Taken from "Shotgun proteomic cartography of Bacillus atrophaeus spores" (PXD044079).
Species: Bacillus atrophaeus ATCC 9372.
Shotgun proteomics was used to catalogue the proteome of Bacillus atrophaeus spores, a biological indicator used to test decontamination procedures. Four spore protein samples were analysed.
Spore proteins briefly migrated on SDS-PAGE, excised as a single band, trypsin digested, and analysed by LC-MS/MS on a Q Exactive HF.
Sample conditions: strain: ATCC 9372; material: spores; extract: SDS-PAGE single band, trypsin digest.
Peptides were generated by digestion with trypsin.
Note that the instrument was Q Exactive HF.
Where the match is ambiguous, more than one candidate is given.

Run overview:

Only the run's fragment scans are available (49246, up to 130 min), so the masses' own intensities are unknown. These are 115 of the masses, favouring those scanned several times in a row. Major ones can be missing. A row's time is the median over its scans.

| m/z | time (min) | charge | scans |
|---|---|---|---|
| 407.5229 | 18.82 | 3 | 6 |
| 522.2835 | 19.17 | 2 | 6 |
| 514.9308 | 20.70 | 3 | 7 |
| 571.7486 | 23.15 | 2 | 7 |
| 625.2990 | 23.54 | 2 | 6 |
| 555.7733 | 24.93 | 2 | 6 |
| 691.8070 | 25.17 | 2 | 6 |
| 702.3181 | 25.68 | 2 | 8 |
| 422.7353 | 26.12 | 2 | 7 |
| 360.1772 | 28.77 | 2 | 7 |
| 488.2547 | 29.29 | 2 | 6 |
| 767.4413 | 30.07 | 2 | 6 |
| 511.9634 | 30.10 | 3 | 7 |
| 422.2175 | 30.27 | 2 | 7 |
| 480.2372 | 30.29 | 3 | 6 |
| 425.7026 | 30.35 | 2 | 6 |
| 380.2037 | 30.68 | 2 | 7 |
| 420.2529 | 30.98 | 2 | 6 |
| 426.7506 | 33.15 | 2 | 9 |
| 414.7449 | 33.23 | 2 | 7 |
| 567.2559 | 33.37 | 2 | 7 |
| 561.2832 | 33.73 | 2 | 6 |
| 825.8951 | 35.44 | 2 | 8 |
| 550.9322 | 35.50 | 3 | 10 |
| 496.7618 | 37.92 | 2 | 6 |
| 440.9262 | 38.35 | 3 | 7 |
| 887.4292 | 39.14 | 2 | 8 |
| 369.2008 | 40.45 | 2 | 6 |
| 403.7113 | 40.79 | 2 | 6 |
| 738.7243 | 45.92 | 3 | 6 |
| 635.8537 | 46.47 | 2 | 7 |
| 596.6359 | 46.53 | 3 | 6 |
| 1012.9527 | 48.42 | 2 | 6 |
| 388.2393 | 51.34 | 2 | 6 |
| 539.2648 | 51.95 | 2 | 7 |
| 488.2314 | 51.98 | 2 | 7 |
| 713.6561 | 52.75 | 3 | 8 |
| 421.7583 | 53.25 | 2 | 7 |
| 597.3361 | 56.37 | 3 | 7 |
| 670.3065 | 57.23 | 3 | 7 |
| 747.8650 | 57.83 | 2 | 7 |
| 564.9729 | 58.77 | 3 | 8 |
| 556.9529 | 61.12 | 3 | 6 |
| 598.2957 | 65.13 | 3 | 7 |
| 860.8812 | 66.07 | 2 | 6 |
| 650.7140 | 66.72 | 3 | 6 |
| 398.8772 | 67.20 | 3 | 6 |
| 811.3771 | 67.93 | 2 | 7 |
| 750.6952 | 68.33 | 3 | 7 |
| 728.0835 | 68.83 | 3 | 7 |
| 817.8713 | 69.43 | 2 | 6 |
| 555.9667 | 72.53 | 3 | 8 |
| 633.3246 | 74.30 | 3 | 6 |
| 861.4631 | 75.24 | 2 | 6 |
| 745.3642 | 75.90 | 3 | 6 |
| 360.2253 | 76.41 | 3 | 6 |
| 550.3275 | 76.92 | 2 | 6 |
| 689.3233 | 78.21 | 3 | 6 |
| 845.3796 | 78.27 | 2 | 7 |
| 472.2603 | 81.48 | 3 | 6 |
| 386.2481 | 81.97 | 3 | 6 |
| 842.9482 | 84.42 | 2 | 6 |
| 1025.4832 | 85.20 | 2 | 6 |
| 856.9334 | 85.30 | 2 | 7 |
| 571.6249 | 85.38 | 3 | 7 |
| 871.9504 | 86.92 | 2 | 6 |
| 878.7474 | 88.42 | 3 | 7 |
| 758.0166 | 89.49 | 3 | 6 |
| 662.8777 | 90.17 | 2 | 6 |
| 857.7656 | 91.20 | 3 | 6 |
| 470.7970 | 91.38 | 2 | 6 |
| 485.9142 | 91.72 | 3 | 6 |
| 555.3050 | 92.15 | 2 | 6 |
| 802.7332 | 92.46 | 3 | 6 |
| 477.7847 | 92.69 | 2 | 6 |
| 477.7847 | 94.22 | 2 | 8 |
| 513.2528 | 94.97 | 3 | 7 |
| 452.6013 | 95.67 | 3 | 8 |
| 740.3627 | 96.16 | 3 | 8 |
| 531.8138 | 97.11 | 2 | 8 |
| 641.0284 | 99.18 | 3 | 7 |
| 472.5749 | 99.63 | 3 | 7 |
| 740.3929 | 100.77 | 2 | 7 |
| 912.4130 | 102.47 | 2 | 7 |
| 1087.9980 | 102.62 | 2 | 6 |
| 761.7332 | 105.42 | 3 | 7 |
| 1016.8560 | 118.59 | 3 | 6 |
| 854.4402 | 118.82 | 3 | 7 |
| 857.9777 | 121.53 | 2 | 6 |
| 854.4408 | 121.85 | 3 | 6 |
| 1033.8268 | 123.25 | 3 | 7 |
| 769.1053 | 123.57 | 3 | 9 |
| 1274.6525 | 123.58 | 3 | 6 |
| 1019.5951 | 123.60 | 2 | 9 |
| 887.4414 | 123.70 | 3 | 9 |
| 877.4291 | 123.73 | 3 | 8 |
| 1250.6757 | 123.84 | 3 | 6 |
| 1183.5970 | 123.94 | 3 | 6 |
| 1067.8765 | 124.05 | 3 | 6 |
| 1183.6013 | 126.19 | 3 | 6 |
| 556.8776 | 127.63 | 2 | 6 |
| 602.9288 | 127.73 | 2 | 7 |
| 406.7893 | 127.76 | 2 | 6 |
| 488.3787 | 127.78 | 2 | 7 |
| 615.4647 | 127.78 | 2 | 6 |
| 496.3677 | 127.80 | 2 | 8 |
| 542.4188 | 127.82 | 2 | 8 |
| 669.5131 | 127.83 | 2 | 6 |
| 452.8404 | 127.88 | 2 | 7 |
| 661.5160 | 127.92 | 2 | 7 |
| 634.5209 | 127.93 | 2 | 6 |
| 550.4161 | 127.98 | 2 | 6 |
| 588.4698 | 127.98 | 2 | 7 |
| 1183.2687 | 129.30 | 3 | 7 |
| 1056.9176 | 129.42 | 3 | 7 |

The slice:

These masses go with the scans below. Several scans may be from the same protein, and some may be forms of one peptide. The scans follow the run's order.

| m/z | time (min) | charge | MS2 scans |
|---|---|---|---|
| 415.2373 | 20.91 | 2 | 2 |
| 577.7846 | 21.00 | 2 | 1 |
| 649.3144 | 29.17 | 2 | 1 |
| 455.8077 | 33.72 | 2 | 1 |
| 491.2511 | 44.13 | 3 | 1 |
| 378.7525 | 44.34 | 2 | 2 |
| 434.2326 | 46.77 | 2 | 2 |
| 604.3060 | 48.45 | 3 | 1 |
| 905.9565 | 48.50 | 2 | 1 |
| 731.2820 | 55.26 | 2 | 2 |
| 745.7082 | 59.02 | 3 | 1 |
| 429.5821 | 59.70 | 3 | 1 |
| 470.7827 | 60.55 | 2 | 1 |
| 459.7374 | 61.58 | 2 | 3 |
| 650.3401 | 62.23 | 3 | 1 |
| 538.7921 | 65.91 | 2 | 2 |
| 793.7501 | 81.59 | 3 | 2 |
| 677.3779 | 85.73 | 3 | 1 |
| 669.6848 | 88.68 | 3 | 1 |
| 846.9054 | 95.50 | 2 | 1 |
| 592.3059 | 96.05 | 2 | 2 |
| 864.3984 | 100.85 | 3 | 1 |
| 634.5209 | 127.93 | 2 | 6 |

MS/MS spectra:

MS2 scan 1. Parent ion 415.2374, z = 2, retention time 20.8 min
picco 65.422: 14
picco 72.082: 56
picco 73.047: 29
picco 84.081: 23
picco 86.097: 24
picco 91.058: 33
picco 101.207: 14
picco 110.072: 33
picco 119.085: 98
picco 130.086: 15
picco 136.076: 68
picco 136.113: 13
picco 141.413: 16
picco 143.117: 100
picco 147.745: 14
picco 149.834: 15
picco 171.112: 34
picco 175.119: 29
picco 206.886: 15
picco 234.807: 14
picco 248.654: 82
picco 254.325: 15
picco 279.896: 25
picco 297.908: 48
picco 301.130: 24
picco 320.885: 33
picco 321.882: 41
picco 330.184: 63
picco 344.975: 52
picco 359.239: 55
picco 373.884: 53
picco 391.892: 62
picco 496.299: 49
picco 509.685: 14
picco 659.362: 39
Peak identities: 72.082 -> immonium V | 86.097 -> immonium L/I | 110.072 -> immonium H | 136.076 -> immonium Y | 143.117 -> a2 | 171.112 -> b2 | 175.119 -> y1 | 248.654 -> y4^2 | 301.130 -> int(YH) | 330.184 -> y5^2 | 359.239 -> y3 | 496.299 -> y4 | 659.362 -> y5
Top hit: AVYHAIR
Match probability: 98%
Close rivals: none
From: Phosphate acyltransferase (plsX, A0ABM5LW59)

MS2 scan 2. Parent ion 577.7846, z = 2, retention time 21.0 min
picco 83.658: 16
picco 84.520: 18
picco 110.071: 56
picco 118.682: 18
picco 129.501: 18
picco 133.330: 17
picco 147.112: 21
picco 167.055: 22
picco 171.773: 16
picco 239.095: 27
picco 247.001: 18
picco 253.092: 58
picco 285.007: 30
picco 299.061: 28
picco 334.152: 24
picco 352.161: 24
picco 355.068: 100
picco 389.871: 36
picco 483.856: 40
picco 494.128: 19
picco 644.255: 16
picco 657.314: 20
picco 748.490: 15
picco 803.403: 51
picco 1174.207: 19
Peak identities: 110.071 -> immonium H | 147.112 -> y1 | 253.092 -> b2 | 334.152 -> b3-H2O | 352.161 -> b3 | 803.403 -> y7
Top hit: HDVPQC[Carbamidomethyl]TAVK
Match probability: 90%
Close rivals: none
From: NAD-dependent protein deacetylase (cobB, A0ABN3ZBB2)

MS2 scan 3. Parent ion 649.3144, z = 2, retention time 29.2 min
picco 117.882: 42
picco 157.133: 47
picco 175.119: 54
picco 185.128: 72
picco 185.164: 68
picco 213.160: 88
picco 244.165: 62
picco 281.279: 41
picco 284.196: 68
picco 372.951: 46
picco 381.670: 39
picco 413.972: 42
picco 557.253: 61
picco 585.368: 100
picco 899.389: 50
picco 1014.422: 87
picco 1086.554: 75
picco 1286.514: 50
Peak identities: 157.133 -> a2 | 185.128 -> b2 | 244.165 -> y2 | 284.196 -> b3 | 557.253 -> y11^2 | 899.389 -> y9 | 1014.422 -> y10
Top hit: IAVDAM[Oxidation]GGDHAPK
Match probability: 90%
Close rivals: none
From: Phosphate acyltransferase (plsX, A0ABM5LW59)

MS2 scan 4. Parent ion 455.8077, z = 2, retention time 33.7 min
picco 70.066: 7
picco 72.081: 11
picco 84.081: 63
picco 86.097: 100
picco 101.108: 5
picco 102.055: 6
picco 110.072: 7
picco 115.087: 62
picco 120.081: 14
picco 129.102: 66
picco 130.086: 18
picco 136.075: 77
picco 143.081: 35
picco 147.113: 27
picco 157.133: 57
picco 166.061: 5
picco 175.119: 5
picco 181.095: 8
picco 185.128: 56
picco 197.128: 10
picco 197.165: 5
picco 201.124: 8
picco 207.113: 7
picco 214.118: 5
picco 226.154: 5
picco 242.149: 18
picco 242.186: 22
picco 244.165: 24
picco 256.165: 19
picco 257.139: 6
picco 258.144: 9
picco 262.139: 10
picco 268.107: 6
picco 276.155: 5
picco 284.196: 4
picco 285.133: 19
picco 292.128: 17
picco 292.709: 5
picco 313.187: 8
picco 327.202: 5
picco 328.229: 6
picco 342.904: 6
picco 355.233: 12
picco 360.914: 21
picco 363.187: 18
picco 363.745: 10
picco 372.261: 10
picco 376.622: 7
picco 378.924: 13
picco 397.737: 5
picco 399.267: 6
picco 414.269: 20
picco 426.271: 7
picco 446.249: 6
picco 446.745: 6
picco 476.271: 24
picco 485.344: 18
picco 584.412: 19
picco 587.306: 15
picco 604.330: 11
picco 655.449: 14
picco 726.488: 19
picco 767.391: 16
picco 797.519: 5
Peak identities: 70.066 -> immonium P | 72.081 -> immonium V | 84.081 -> immonium K-NH3 | 86.097 -> immonium L/I | 101.108 -> immonium K | 129.102 -> y1-H2O | 130.086 -> y1-NH3 | 147.113 -> y1 | 157.133 -> a2 | 185.128 -> b2 | 214.118 -> int(AAA) | 226.154 -> y2-H2O | 242.149 -> int(AAV) | 242.186 -> int(LK) | 244.165 -> y2 | 256.165 -> b3 | 284.196 -> y5-NH3^2 | 292.709 -> y5^2 | 313.187 -> int(AAAV) | 327.202 -> b4 | 328.229 -> y6^2 | 355.233 -> y3-NH3 | 363.745 -> y7^2 | 372.261 -> y3 | 399.267 -> y8^2 | 426.271 -> b5 | 485.344 -> y4 | 584.412 -> y5 | 655.449 -> y6 | 726.488 -> y7 | 797.519 -> y8
Top hit: LAAAVLKPK
Match probability: 99%
Close rivals: none
From: Phosphate acyltransferase (plsX, A0ABM5LW59)
Another precursor seems to contribute: AAYQLSEK, 2+, precursor 455.24. Ions: 143.081 -> b2 | 276.155 -> y2 | 363.187 -> y3 | 476.271 -> y4 | 604.330 -> y5 | 767.391 -> y6

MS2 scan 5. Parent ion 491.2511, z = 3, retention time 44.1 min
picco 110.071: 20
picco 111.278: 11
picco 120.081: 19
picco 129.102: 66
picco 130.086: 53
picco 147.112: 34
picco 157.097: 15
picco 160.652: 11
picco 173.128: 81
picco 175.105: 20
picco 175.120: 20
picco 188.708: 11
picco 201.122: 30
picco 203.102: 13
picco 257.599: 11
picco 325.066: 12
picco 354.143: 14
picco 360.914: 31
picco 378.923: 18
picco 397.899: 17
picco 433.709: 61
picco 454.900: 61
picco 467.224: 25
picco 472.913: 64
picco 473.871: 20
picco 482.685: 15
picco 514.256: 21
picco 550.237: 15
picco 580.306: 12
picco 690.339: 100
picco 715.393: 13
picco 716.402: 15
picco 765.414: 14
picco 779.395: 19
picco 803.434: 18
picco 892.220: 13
Peak identities: 110.071 -> immonium H | 175.105 -> a2 | 175.120 -> y1 | 203.102 -> b2 | 467.224 -> int(IESH) | 514.256 -> y9^2 | 690.339 -> y6 | 803.434 -> y7
Top hit: TTIESHLPTTSER
Match probability: 90%
Close rivals: none
From: Phosphate acyltransferase (plsX, A0ABM5LW59)

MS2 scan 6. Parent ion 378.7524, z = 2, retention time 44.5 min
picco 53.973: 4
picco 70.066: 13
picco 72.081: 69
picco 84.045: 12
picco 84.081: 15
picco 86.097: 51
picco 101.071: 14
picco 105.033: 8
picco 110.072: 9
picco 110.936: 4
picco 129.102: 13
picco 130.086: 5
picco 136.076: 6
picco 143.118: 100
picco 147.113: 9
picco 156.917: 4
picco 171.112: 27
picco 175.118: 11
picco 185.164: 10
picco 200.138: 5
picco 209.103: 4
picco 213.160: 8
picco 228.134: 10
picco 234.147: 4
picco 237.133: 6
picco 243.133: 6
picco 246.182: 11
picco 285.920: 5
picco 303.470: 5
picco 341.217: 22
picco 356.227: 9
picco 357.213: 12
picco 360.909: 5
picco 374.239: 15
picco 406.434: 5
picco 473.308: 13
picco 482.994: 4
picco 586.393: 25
Peak identities: 72.081 -> immonium V | 84.045 -> immonium Q-NH3 | 84.081 -> immonium K-NH3 | 86.097 -> immonium L/I | 101.071 -> immonium Q | 129.102 -> y1-H2O | 130.086 -> y1-NH3 | 143.118 -> a2 | 147.113 -> y1 | 171.112 -> b2 | 185.164 -> int(VL-CO) | 200.138 -> int(VQ-CO) | 213.160 -> int(VL) | 228.134 -> int(VQ) | 246.182 -> y2 | 341.217 -> int(LVQ) | 356.227 -> y3-H2O | 357.213 -> y3-NH3 | 374.239 -> y3 | 473.308 -> y4 | 586.393 -> y5
Top hit: AVLVQVK
Match probability: 99%
Close rivals: none
From: Glutamine--fructose-6-phosphate aminotransferase [isomerizing] (glmS, A0ABM5M438)

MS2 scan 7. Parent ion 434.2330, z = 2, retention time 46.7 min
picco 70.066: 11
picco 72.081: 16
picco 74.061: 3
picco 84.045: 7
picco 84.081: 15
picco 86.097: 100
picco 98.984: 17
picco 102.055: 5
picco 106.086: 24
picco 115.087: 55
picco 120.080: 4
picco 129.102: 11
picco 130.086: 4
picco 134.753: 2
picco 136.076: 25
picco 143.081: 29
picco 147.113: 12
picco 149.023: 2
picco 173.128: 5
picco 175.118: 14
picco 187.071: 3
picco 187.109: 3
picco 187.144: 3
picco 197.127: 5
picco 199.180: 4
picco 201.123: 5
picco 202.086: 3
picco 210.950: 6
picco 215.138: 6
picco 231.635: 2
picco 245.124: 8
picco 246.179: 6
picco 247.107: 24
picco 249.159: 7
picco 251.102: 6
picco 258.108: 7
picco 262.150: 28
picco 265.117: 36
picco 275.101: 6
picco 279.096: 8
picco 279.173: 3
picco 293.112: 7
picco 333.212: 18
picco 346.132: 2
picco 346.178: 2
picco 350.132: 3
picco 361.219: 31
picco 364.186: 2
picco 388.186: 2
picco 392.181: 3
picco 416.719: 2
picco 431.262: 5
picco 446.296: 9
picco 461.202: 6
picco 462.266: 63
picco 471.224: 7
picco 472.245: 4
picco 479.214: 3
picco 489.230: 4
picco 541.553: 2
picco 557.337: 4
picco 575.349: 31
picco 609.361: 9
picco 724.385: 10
Peak identities: 72.081 -> immonium V | 74.061 -> immonium T | 84.045 -> immonium E-H2O | 86.097 -> immonium L/I | 102.055 -> a1 | 136.076 -> immonium Y | 173.128 -> int(TV-CO) | 175.118 -> y1 | 187.109 -> int(VS) | 187.144 -> int(LT-CO) | 197.127 -> int(LT-H2O) | 201.123 -> int(TV) | 215.138 -> int(LT) | 231.635 -> y4^2 | 245.124 -> y2-NH3 | 262.150 -> y2 | 265.117 -> a2 | 275.101 -> b2-H2O | 279.173 -> y5-H2O^2 | 293.112 -> b2 | 361.219 -> y3 | 388.186 -> b3-H2O | 462.266 -> y4 | 489.230 -> b4-H2O | 557.337 -> y5-H2O | 575.349 -> y5
Top hit: EYLTVSR
Match probability: 99%
Close rivals: none
From: Glutamine--fructose-6-phosphate aminotransferase [isomerizing] (glmS, A0ABM5M438)
Another precursor seems to contribute: AADYISVK, 2+, precursor 433.73. Ions: 143.081 -> b2 | 147.113 -> y1 | 246.179 -> y2 | 258.108 -> b3 | 333.212 -> y3 | 446.296 -> y4 | 609.361 -> y5 | 724.385 -> y6

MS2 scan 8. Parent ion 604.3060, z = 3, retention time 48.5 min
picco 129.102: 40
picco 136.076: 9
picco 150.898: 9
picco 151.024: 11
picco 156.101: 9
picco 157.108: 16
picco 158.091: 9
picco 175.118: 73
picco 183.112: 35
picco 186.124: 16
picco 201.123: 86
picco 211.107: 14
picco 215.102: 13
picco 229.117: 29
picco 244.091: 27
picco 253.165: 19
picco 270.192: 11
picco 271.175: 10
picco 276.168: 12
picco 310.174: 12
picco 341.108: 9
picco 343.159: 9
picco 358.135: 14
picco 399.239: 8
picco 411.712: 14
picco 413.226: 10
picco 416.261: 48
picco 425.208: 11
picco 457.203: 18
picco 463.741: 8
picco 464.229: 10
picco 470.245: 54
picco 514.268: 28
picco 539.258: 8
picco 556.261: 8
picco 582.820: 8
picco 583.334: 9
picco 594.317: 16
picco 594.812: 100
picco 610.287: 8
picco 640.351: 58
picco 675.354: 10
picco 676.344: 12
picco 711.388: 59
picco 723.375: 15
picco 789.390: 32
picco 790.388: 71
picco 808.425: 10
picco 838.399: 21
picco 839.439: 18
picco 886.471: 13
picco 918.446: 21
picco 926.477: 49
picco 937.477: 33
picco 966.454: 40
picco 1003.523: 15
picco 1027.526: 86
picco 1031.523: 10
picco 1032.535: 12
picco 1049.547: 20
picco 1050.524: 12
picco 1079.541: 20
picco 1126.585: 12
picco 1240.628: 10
Peak identities: 157.108 -> y1-H2O | 158.091 -> y1-NH3 | 175.118 -> y1 | 201.123 -> a2 | 211.107 -> b2-H2O | 215.102 -> int(VD) | 229.117 -> b2 | 244.091 -> int(DQ) | 276.168 -> y2 | 310.174 -> b3-H2O | 343.159 -> int(VDQ) | 358.135 -> int(DQN) | 411.712 -> y8-NH3^2 | 413.226 -> y3 | 425.208 -> b4-H2O | 457.203 -> int(VDQN) | 463.741 -> y9^2 | 470.245 -> y4 | 514.268 -> y10^2 | 583.334 -> y5 | 640.351 -> y6 | 676.344 -> y13-NH3^2 | 711.388 -> y7 | 839.439 -> y8 | 926.477 -> y9 | 1027.526 -> y10 | 1126.585 -> y11 | 1240.628 -> y12
Top hit: EVVDQNVTSQAGIGHTR
Match probability: 99%
Close rivals: none
From: Glutamine--fructose-6-phosphate aminotransferase [isomerizing] (glmS, A0ABM5M438)
Another precursor seems to contribute: KLQDLANSYR, 2+, precursor 604.33. Ions: 539.258 -> y4 | 723.375 -> y6 | 838.399 -> y7 | 1079.541 -> y9

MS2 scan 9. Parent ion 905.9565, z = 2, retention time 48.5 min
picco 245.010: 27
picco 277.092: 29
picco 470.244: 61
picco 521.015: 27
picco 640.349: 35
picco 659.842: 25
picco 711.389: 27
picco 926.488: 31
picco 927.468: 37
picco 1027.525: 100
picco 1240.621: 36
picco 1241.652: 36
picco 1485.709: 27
The same neutral mass as scan 8, at another charge and at about the same time. Recurring here: that scan's y4, y6, y7, y9, y10 and y12.
Peak identities: 470.244 -> y4 | 640.349 -> y6 | 711.389 -> y7 | 926.488 -> y9 | 1027.525 -> y10 | 1240.621 -> y12
Top hit: EVVDQNVTSQAGIGHTR
Match probability: 90%
Close rivals: none
From: Glutamine--fructose-6-phosphate aminotransferase [isomerizing] (glmS, A0ABM5M438)

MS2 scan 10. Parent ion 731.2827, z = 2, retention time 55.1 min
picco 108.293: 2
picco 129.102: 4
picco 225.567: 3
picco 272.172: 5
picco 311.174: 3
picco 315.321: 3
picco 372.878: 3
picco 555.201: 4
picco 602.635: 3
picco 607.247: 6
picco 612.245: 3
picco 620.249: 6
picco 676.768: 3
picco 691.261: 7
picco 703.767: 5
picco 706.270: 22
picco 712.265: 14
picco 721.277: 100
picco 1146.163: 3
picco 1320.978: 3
Peak identities: none
Top hit: unknown

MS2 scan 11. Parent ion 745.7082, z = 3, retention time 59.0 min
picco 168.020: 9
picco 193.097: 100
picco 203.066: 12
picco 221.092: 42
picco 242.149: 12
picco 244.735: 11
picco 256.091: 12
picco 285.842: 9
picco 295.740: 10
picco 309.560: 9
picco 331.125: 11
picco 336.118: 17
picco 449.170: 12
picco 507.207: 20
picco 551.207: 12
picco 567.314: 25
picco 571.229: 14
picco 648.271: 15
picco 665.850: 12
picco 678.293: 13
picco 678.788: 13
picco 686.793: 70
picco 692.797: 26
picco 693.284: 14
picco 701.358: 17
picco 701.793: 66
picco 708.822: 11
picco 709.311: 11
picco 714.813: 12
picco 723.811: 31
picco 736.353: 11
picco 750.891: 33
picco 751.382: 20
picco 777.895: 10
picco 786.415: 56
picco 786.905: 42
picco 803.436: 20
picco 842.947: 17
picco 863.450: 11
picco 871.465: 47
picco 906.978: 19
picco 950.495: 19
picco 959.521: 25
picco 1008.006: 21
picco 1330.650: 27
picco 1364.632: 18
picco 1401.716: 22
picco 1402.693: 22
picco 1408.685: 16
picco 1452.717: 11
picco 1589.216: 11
Peak identities: 193.097 -> a2 | 203.066 -> int(DS) | 221.092 -> b2 | 242.149 -> int(AGI) | 331.125 -> int(DSAG) | 336.118 -> b3 | 551.207 -> b6 | 567.314 -> y4 | 665.850 -> y11^2 | 701.358 -> y12^2 | 750.891 -> y13^2 | 777.895 -> y14-NH3^2 | 786.415 -> y14^2 | 803.436 -> y6 | 842.947 -> y15^2 | 871.465 -> y16^2 | 906.978 -> y17^2 | 950.495 -> y18^2 | 959.521 -> y8 | 1008.006 -> y19^2 | 1330.650 -> y11 | 1401.716 -> y12
Top hit: GYDSAGIAVANEQGVHVYKEK
Match probability: 99%
Close rivals: none
From: Glutamine--fructose-6-phosphate aminotransferase [isomerizing] (glmS, A0ABM5M438)

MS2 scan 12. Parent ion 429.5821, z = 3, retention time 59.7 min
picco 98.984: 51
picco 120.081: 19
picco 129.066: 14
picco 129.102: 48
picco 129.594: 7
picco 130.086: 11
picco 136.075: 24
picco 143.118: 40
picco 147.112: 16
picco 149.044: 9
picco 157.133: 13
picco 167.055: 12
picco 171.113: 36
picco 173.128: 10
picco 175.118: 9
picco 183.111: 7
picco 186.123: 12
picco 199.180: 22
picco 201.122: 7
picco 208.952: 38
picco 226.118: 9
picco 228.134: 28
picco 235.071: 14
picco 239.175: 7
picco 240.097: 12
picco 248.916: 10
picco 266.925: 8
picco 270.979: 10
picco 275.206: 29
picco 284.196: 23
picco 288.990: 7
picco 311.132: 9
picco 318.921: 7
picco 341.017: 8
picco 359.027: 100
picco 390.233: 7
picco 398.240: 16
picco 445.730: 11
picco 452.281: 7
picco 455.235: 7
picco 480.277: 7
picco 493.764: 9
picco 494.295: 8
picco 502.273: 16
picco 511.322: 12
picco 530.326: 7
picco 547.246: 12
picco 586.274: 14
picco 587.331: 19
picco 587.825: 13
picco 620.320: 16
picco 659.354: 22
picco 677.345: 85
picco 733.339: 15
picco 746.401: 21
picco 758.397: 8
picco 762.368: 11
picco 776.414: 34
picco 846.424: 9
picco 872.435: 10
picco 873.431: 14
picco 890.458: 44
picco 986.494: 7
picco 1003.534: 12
Peak identities: 129.102 -> y1-H2O | 129.594 -> y2-NH3^2 | 130.086 -> y1-NH3 | 143.118 -> a2 | 147.112 -> y1 | 171.113 -> b2 | 228.134 -> int(LN) | 275.206 -> y2 | 284.196 -> b3 | 390.233 -> y3 | 398.240 -> int(GLLN) | 445.730 -> y8^2 | 493.764 -> y9-NH3^2 | 494.295 -> b5-NH3 | 502.273 -> y9^2 | 511.322 -> b5 | 587.331 -> y11^2 | 620.320 -> y5 | 677.345 -> y6 | 758.397 -> y7-H2O | 776.414 -> y7 | 872.435 -> y8-H2O | 873.431 -> y8-NH3 | 890.458 -> y8 | 1003.534 -> y9
Top hit: IGLLNVGTEDKK
Match probability: 99%
Close rivals: none
From: Phosphate acyltransferase (plsX, A0ABM5LW59)

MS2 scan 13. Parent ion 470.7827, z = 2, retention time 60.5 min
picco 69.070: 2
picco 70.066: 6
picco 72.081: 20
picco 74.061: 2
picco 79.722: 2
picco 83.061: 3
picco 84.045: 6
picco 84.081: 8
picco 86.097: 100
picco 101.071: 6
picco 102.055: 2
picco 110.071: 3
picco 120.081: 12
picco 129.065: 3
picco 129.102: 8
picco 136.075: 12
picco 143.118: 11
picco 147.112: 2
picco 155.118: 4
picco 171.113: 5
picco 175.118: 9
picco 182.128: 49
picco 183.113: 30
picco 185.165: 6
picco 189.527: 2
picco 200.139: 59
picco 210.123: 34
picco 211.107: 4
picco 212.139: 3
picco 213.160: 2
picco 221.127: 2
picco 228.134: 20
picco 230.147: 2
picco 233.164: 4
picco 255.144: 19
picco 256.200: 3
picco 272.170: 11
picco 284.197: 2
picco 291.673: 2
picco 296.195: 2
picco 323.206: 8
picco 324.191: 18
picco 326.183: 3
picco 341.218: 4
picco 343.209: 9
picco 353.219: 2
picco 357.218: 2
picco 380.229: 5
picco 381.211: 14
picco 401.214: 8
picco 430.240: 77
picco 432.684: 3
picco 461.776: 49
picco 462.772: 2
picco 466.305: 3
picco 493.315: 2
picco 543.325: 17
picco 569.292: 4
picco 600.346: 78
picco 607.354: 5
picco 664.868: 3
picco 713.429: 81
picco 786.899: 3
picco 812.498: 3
Peak identities: 70.066 -> immonium P | 72.081 -> immonium V | 84.045 -> immonium Q-NH3 | 86.097 -> immonium L/I | 101.071 -> a1 | 143.118 -> int(LG-CO) | 171.113 -> int(LG) | 175.118 -> y1 | 185.165 -> int(VL-CO) | 200.139 -> a2 | 210.123 -> b2-H2O | 211.107 -> b2-NH3 | 213.160 -> int(VL) | 228.134 -> b2 | 255.144 -> y2-NH3 | 272.170 -> y2 | 284.197 -> int(LGI) | 291.673 -> y6-H2O^2 | 323.206 -> b3-H2O | 324.191 -> b3-NH3 | 326.183 -> y3-NH3 | 341.218 -> b3 | 343.209 -> y3 | 357.218 -> y7^2 | 380.229 -> b4-H2O | 381.211 -> b4-NH3 | 430.240 -> y4 | 461.776 -> parent-H2O^2 | 493.315 -> b5-H2O | 543.325 -> y5 | 600.346 -> y6 | 713.429 -> y7 | 812.498 -> y8
Top hit: QVLGISAPR
Match probability: 99%
Close rivals: none
From: Phosphate acyltransferase (plsX, A0ABM5LW59)

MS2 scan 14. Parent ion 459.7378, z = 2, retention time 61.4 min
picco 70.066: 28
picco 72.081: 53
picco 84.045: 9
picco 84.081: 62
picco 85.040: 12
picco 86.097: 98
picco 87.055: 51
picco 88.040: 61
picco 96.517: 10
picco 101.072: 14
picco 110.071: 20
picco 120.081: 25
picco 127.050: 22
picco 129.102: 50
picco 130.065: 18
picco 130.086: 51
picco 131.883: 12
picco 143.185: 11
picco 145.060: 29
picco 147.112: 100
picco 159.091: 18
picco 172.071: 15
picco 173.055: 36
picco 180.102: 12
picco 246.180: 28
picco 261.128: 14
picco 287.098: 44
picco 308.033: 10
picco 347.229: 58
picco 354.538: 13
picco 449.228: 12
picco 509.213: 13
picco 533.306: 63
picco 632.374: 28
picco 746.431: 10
Peak identities: 72.081 -> immonium V | 84.081 -> immonium K-NH3 | 87.055 -> immonium N | 88.040 -> a1 | 129.102 -> y1-H2O | 130.086 -> y1-NH3 | 145.060 -> a2 | 147.112 -> y1 | 159.091 -> immonium W | 172.071 -> int(GN) | 173.055 -> b2 | 246.180 -> y2 | 287.098 -> b3 | 347.229 -> y3 | 533.306 -> y4 | 632.374 -> y5
Top hit: DGNVWTVK
Match probability: 99%
Close rivals: none
From: Spore morphogenetic protein (BATR1942_15925, A0ABM5M1U5)

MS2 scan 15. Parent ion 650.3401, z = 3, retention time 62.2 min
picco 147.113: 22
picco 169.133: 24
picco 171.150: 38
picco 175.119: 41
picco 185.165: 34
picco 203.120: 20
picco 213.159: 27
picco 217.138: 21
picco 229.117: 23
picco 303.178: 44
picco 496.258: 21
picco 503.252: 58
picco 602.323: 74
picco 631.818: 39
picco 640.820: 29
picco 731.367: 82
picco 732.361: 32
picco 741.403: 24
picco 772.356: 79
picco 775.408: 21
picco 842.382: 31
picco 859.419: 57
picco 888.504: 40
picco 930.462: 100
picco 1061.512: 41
Peak identities: 175.119 -> y1 | 185.165 -> int(VL-CO) | 213.159 -> int(VL) | 229.117 -> int(EV) | 303.178 -> y2 | 503.252 -> y4 | 602.323 -> y5 | 731.367 -> y6 | 775.408 -> b7 | 859.419 -> y7 | 888.504 -> b8 | 930.462 -> y8 | 1061.512 -> y9
Top hit: KKNSSMVLMAQEVAEQR
Match probability: 90%
Close rivals: none
From: Phosphate acyltransferase (plsX, A0ABM5LW59)

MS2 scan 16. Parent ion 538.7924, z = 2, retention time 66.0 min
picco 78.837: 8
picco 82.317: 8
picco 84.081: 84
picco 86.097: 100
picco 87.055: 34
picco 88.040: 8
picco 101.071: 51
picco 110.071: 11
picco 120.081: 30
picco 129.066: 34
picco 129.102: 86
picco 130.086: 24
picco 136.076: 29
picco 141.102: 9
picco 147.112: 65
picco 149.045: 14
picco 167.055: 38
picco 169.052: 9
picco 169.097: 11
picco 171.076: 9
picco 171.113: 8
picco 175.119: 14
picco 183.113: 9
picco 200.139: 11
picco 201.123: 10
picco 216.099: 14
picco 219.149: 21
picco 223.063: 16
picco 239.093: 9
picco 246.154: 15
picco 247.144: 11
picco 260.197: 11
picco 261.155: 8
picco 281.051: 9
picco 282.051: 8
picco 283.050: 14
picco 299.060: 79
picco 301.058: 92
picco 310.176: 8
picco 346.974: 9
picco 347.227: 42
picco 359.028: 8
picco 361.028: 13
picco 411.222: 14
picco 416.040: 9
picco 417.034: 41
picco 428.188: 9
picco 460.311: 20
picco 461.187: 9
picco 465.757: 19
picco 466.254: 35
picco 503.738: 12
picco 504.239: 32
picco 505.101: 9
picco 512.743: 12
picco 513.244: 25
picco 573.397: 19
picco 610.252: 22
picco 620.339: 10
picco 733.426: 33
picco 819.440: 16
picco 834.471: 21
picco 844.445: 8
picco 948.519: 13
Peak identities: 84.081 -> immonium K-NH3 | 86.097 -> immonium L/I | 87.055 -> immonium N | 101.071 -> a2 | 129.066 -> b2 | 129.102 -> y1-H2O | 130.086 -> y1-NH3 | 147.112 -> y1 | 260.197 -> y2 | 347.227 -> y3 | 460.311 -> y4 | 465.757 -> y8-H2O^2 | 466.254 -> y8-NH3^2 | 573.397 -> y5 | 733.426 -> y6 | 834.471 -> y7 | 948.519 -> y8
Top hit: GANTC[Carbamidomethyl]IISLK
Match probability: 99%
Close rivals: none
From: Glutamine--fructose-6-phosphate aminotransferase [isomerizing] (glmS, A0ABM5M438)

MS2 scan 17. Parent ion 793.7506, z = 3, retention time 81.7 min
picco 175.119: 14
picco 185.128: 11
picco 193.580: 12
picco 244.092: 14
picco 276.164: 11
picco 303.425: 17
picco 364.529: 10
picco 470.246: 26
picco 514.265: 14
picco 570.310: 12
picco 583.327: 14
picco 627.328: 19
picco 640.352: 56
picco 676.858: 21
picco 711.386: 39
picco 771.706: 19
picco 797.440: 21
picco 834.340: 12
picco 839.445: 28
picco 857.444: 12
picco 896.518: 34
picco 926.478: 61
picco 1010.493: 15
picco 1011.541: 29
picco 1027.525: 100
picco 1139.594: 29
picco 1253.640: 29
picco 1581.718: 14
Compared with scan 9, this peptide measures about 568.33 Da heavier. The peaks in common include scan 9's y4, y6, y7, y9 and y10.
Peak identities: 175.119 -> y1 | 185.128 -> b2 | 244.092 -> int(DQ) | 276.164 -> y2 | 470.246 -> y4 | 514.265 -> y10^2 | 570.310 -> b10^2 | 583.327 -> y5 | 627.328 -> b11^2 | 640.352 -> y6 | 676.858 -> b12^2 | 711.386 -> y7 | 797.440 -> b7 | 839.445 -> y8 | 896.518 -> b8 | 926.478 -> y9 | 1010.493 -> y10-NH3 | 1011.541 -> b9 | 1027.525 -> y10 | 1139.594 -> b10 | 1253.640 -> b11
Top hit: IADLREVVDQNVTSQAGIGHTR
Match probability: 99%
Close rivals: none
From: Glutamine--fructose-6-phosphate aminotransferase [isomerizing] (glmS, A0ABM5M438)

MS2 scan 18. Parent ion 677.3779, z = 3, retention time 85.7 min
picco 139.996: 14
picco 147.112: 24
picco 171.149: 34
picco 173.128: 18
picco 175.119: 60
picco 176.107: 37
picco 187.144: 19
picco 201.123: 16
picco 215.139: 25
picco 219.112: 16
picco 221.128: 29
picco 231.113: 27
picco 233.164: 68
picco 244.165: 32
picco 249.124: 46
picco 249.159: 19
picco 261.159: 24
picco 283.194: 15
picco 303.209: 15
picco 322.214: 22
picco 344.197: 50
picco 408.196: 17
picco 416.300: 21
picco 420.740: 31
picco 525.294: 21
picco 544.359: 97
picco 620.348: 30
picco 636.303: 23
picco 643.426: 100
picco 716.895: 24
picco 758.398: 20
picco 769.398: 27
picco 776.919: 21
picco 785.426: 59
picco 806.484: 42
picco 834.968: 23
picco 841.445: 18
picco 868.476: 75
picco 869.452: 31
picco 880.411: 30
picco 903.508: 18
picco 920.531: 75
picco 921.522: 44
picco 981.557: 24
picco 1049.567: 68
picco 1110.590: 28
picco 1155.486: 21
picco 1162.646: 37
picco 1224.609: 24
Peak identities: 175.119 -> y1 | 187.144 -> int(TL-CO) | 215.139 -> int(TL) | 221.128 -> a2 | 231.113 -> b2-H2O | 249.124 -> b2 | 303.209 -> y2 | 322.214 -> y5^2 | 344.197 -> b3-H2O | 408.196 -> int(VHNG) | 416.300 -> y3 | 525.294 -> y8^2 | 544.359 -> y4 | 643.426 -> y5 | 716.895 -> y12^2 | 769.398 -> b7 | 776.919 -> y13-NH3^2 | 785.426 -> y13^2 | 806.484 -> y6 | 834.968 -> y14^2 | 868.476 -> b8 | 903.508 -> y7-NH3 | 920.531 -> y7 | 981.557 -> b9 | 1049.567 -> y8 | 1110.590 -> b10 | 1162.646 -> y9
Top hit: FTLVHNGVIENYVQLKR
Match probability: 99%
Close rivals: none
From: Glutamine--fructose-6-phosphate aminotransferase [isomerizing] (glmS, A0ABM5M438)

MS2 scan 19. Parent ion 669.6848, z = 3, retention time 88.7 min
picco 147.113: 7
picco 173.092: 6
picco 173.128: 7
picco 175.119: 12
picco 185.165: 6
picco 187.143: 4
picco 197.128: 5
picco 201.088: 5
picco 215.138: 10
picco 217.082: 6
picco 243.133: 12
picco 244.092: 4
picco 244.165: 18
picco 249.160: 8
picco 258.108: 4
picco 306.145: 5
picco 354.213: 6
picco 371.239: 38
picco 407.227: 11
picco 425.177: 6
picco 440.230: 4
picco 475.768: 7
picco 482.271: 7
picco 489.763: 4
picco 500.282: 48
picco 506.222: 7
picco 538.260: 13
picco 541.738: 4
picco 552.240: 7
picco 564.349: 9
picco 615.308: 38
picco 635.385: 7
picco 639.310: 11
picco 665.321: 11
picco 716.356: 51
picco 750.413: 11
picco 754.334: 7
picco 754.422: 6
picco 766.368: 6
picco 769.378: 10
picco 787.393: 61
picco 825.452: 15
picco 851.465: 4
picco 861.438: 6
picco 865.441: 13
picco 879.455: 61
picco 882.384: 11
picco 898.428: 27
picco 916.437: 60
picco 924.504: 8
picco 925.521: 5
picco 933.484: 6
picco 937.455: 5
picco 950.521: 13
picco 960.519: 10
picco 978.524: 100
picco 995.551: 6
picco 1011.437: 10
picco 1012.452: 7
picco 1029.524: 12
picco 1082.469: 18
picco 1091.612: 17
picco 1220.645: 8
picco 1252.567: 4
Peak identities: 173.092 -> int(AT) | 175.119 -> y1 | 187.143 -> a2 | 197.128 -> b2-H2O | 201.088 -> int(EA) | 215.138 -> b2 | 217.082 -> int(TD) | 243.133 -> int(IE) | 354.213 -> y3-NH3 | 371.239 -> y3 | 440.230 -> b8^2 | 482.271 -> y4-H2O | 489.763 -> b9^2 | 500.282 -> y4 | 564.349 -> b5 | 615.308 -> y5 | 635.385 -> b6 | 716.356 -> y6 | 750.413 -> b7 | 769.378 -> y7-H2O | 787.393 -> y7 | 851.465 -> a8 | 861.438 -> b8-H2O | 879.455 -> b8 | 898.428 -> y8-H2O | 916.437 -> y8 | 960.519 -> b9-H2O | 978.524 -> b9 | 1029.524 -> y9 | 1091.612 -> b10 | 1220.645 -> b11
Top hit: ITVLHADEVIEATDEPVR
Match probability: 99%
Close rivals: none
From: Phosphate acyltransferase (plsX, A0ABM5LW59)
Another precursor seems to contribute: HGTEITDQEAVAYALYPK, 3+, precursor 669.33. Ions: 147.113 -> y1 | 244.165 -> y2 | 407.227 -> y3 | 425.177 -> b4 | 538.260 -> b5 | 639.310 -> b6 | 754.334 -> b7 | 825.452 -> y7 | 995.551 -> y9 | 1011.437 -> b9 | 1082.469 -> b10

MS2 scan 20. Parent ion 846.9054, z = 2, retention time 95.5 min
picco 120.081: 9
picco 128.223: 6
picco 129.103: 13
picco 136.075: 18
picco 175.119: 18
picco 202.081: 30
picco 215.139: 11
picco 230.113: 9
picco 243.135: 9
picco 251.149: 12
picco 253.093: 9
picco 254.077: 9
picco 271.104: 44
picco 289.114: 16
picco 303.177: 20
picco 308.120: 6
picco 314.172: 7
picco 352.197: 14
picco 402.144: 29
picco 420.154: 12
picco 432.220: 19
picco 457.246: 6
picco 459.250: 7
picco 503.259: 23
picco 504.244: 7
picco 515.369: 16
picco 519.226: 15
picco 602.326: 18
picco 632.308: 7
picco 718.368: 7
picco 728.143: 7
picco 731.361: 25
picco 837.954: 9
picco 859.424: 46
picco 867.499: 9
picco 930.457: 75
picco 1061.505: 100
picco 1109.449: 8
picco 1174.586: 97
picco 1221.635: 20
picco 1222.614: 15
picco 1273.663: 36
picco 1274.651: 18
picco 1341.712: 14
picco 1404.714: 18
Against scan 15, the neutral mass is about 256.20 Da lighter. Shared peaks include scan 15's y1, y2, y4, y5, y6, y7, y8 and y9. Moved by the same mass: scan 15's b8 to 632.308 (b6 here).
Peak identities: 175.119 -> y1 | 202.081 -> b2 | 271.104 -> b3-H2O | 289.114 -> b3 | 303.177 -> y2 | 402.144 -> b4-H2O | 420.154 -> b4 | 432.220 -> y3 | 503.259 -> y4 | 519.226 -> b5 | 602.326 -> y5 | 632.308 -> b6 | 731.361 -> y6 | 859.424 -> y7 | 930.457 -> y8 | 1061.505 -> y9 | 1174.586 -> y10 | 1273.663 -> y11 | 1404.714 -> y12
Top hit: NSSMVLMAQEVAEQR
Match probability: 99%
Close rivals: none
From: Phosphate acyltransferase (plsX, A0ABM5LW59)

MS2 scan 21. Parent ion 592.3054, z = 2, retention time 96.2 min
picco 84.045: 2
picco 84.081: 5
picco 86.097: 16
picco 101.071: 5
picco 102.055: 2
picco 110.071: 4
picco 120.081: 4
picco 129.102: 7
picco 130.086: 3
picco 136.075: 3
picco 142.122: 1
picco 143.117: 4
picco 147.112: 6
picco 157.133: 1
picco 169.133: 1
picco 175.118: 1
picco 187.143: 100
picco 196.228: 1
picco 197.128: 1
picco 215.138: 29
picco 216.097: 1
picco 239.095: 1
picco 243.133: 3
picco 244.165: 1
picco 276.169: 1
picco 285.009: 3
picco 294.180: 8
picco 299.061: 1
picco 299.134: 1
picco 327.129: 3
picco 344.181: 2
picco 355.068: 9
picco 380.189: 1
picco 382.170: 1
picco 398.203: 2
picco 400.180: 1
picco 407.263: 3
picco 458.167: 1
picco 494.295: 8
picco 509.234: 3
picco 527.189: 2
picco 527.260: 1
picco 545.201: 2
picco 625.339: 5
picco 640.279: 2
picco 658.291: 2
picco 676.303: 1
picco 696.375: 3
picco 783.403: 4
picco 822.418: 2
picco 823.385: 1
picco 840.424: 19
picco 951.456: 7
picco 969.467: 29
Peak identities: 84.045 -> immonium E-H2O | 84.081 -> immonium K-NH3 | 86.097 -> immonium L/I | 102.055 -> immonium E | 120.081 -> immonium F | 129.102 -> y1-H2O | 130.086 -> y1-NH3 | 147.112 -> y1 | 187.143 -> a2 | 197.128 -> b2-H2O | 215.138 -> b2 | 216.097 -> int(GSA) | 243.133 -> int(LE) | 276.169 -> y2-H2O | 294.180 -> y2 | 344.181 -> b3 | 407.263 -> y3 | 494.295 -> y4 | 625.339 -> y5 | 696.375 -> y6 | 783.403 -> y7 | 822.418 -> y8-H2O | 840.424 -> y8 | 951.456 -> y9-H2O | 969.467 -> y9
Top hit: TLEGSAMSIFK
Match probability: 99%
Close rivals: none
From: Phosphate acyltransferase (plsX, A0ABM5LW59)

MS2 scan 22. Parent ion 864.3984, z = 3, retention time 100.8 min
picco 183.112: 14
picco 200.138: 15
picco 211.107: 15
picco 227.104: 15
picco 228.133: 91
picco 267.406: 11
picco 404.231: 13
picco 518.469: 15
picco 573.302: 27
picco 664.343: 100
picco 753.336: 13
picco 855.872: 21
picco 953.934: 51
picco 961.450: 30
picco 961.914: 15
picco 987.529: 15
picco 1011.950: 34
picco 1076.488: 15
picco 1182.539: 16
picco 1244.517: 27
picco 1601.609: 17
Peak identities: 200.138 -> a2 | 211.107 -> b2-NH3 | 228.133 -> b2 | 404.231 -> y3 | 664.343 -> y5 | 855.872 -> y14^2 | 953.934 -> y16^2 | 1182.539 -> y20^2
Top hit: LNVNEDPVC[Carbamidomethyl]GSAHC[Carbamidomethyl]NFIPYWAK
Match probability: 60%
Close rivals: none
From: PhzF family phenazine biosynthesis protein (BATR1942_00215, A0ABM5LT84), if the peptide is right

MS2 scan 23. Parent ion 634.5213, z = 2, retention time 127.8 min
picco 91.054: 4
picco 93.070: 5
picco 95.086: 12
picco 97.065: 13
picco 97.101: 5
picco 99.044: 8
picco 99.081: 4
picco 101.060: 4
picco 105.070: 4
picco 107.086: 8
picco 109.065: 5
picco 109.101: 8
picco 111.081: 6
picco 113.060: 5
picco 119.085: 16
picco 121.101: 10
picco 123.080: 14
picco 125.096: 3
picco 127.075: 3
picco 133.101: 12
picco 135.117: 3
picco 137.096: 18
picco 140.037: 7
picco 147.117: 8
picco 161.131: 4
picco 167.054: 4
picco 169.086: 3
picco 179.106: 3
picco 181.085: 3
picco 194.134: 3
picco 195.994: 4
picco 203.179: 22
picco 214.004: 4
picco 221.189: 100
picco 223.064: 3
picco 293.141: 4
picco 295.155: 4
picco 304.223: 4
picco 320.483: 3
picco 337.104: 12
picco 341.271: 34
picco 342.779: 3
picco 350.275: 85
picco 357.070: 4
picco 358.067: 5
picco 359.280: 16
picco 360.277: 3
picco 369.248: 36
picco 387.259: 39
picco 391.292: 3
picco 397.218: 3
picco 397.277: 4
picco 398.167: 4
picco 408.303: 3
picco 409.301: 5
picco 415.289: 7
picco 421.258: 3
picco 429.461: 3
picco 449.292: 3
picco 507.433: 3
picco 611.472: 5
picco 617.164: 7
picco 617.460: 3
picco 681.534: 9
Peak identities: none
Top hit: no peptide assigned

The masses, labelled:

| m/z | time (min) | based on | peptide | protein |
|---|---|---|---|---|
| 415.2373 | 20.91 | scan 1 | AVYHAIR | plsX |
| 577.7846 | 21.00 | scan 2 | HDVPQC[Carbamidomethyl]TAVK | cobB |
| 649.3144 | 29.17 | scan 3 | IAVDAM[Oxidation]GGDHAPK | plsX |
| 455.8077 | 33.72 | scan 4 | LAAAVLKPK | plsX |
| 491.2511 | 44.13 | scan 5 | TTIESHLPTTSER | plsX |
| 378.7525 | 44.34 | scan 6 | AVLVQVK | glmS |
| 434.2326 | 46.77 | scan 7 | EYLTVSR | glmS |
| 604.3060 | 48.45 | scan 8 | EVVDQNVTSQAGIGHTR | glmS |
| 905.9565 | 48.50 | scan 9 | EVVDQNVTSQAGIGHTR | glmS |
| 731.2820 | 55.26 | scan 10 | unknown | - |
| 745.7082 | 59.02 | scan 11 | GYDSAGIAVANEQGVHVYKEK | glmS |
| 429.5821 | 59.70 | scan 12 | IGLLNVGTEDKK | plsX |
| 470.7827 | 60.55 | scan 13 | QVLGISAPR | plsX |
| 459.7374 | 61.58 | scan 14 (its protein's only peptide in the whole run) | DGNVWTVK | Spore morphogenetic protein (A0ABM5M1U5) (rests on one peptide) |
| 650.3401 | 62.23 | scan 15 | KKNSSMVLMAQEVAEQR | plsX |
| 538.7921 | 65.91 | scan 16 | GANTC[Carbamidomethyl]IISLK | glmS |
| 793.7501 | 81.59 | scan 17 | IADLREVVDQNVTSQAGIGHTR | glmS |
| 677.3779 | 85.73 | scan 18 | FTLVHNGVIENYVQLKR | glmS |
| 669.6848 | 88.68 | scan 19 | ITVLHADEVIEATDEPVR | plsX |
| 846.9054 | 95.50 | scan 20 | NSSMVLMAQEVAEQR | plsX |
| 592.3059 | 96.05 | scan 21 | TLEGSAMSIFK | plsX |
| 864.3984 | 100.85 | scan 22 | LNVNEDPVC[Carbamidomethyl]GSAHC[Carbamidomethyl]NFIPYWAK (uncertain) | PhzF family phenazine biosynthesis protein (A0ABM5LT84), if the peptide is right |
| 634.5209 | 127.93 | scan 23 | unknown | - |

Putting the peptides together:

- Scans 1, 3, 4, 5, 12, 13, 15, 19, 20 and 21: 10 peptides of Phosphate acyltransferase (plsX, A0ABM5LW59). These scans cover residues 3-15, 40-70, 75-91, 164-184, 233-243, 257-265 and 301-307 of its 332 residues.
- Scans 6, 7, 8, 9, 11, 16, 17 and 18: 7 peptides of Glutamine--fructose-6-phosphate aminotransferase [isomerizing] (glmS, A0ABM5M438). These scans cover residues 28-48, 51-72, 94-110, 355-361, 455-461 and 536-545 of its 600 residues.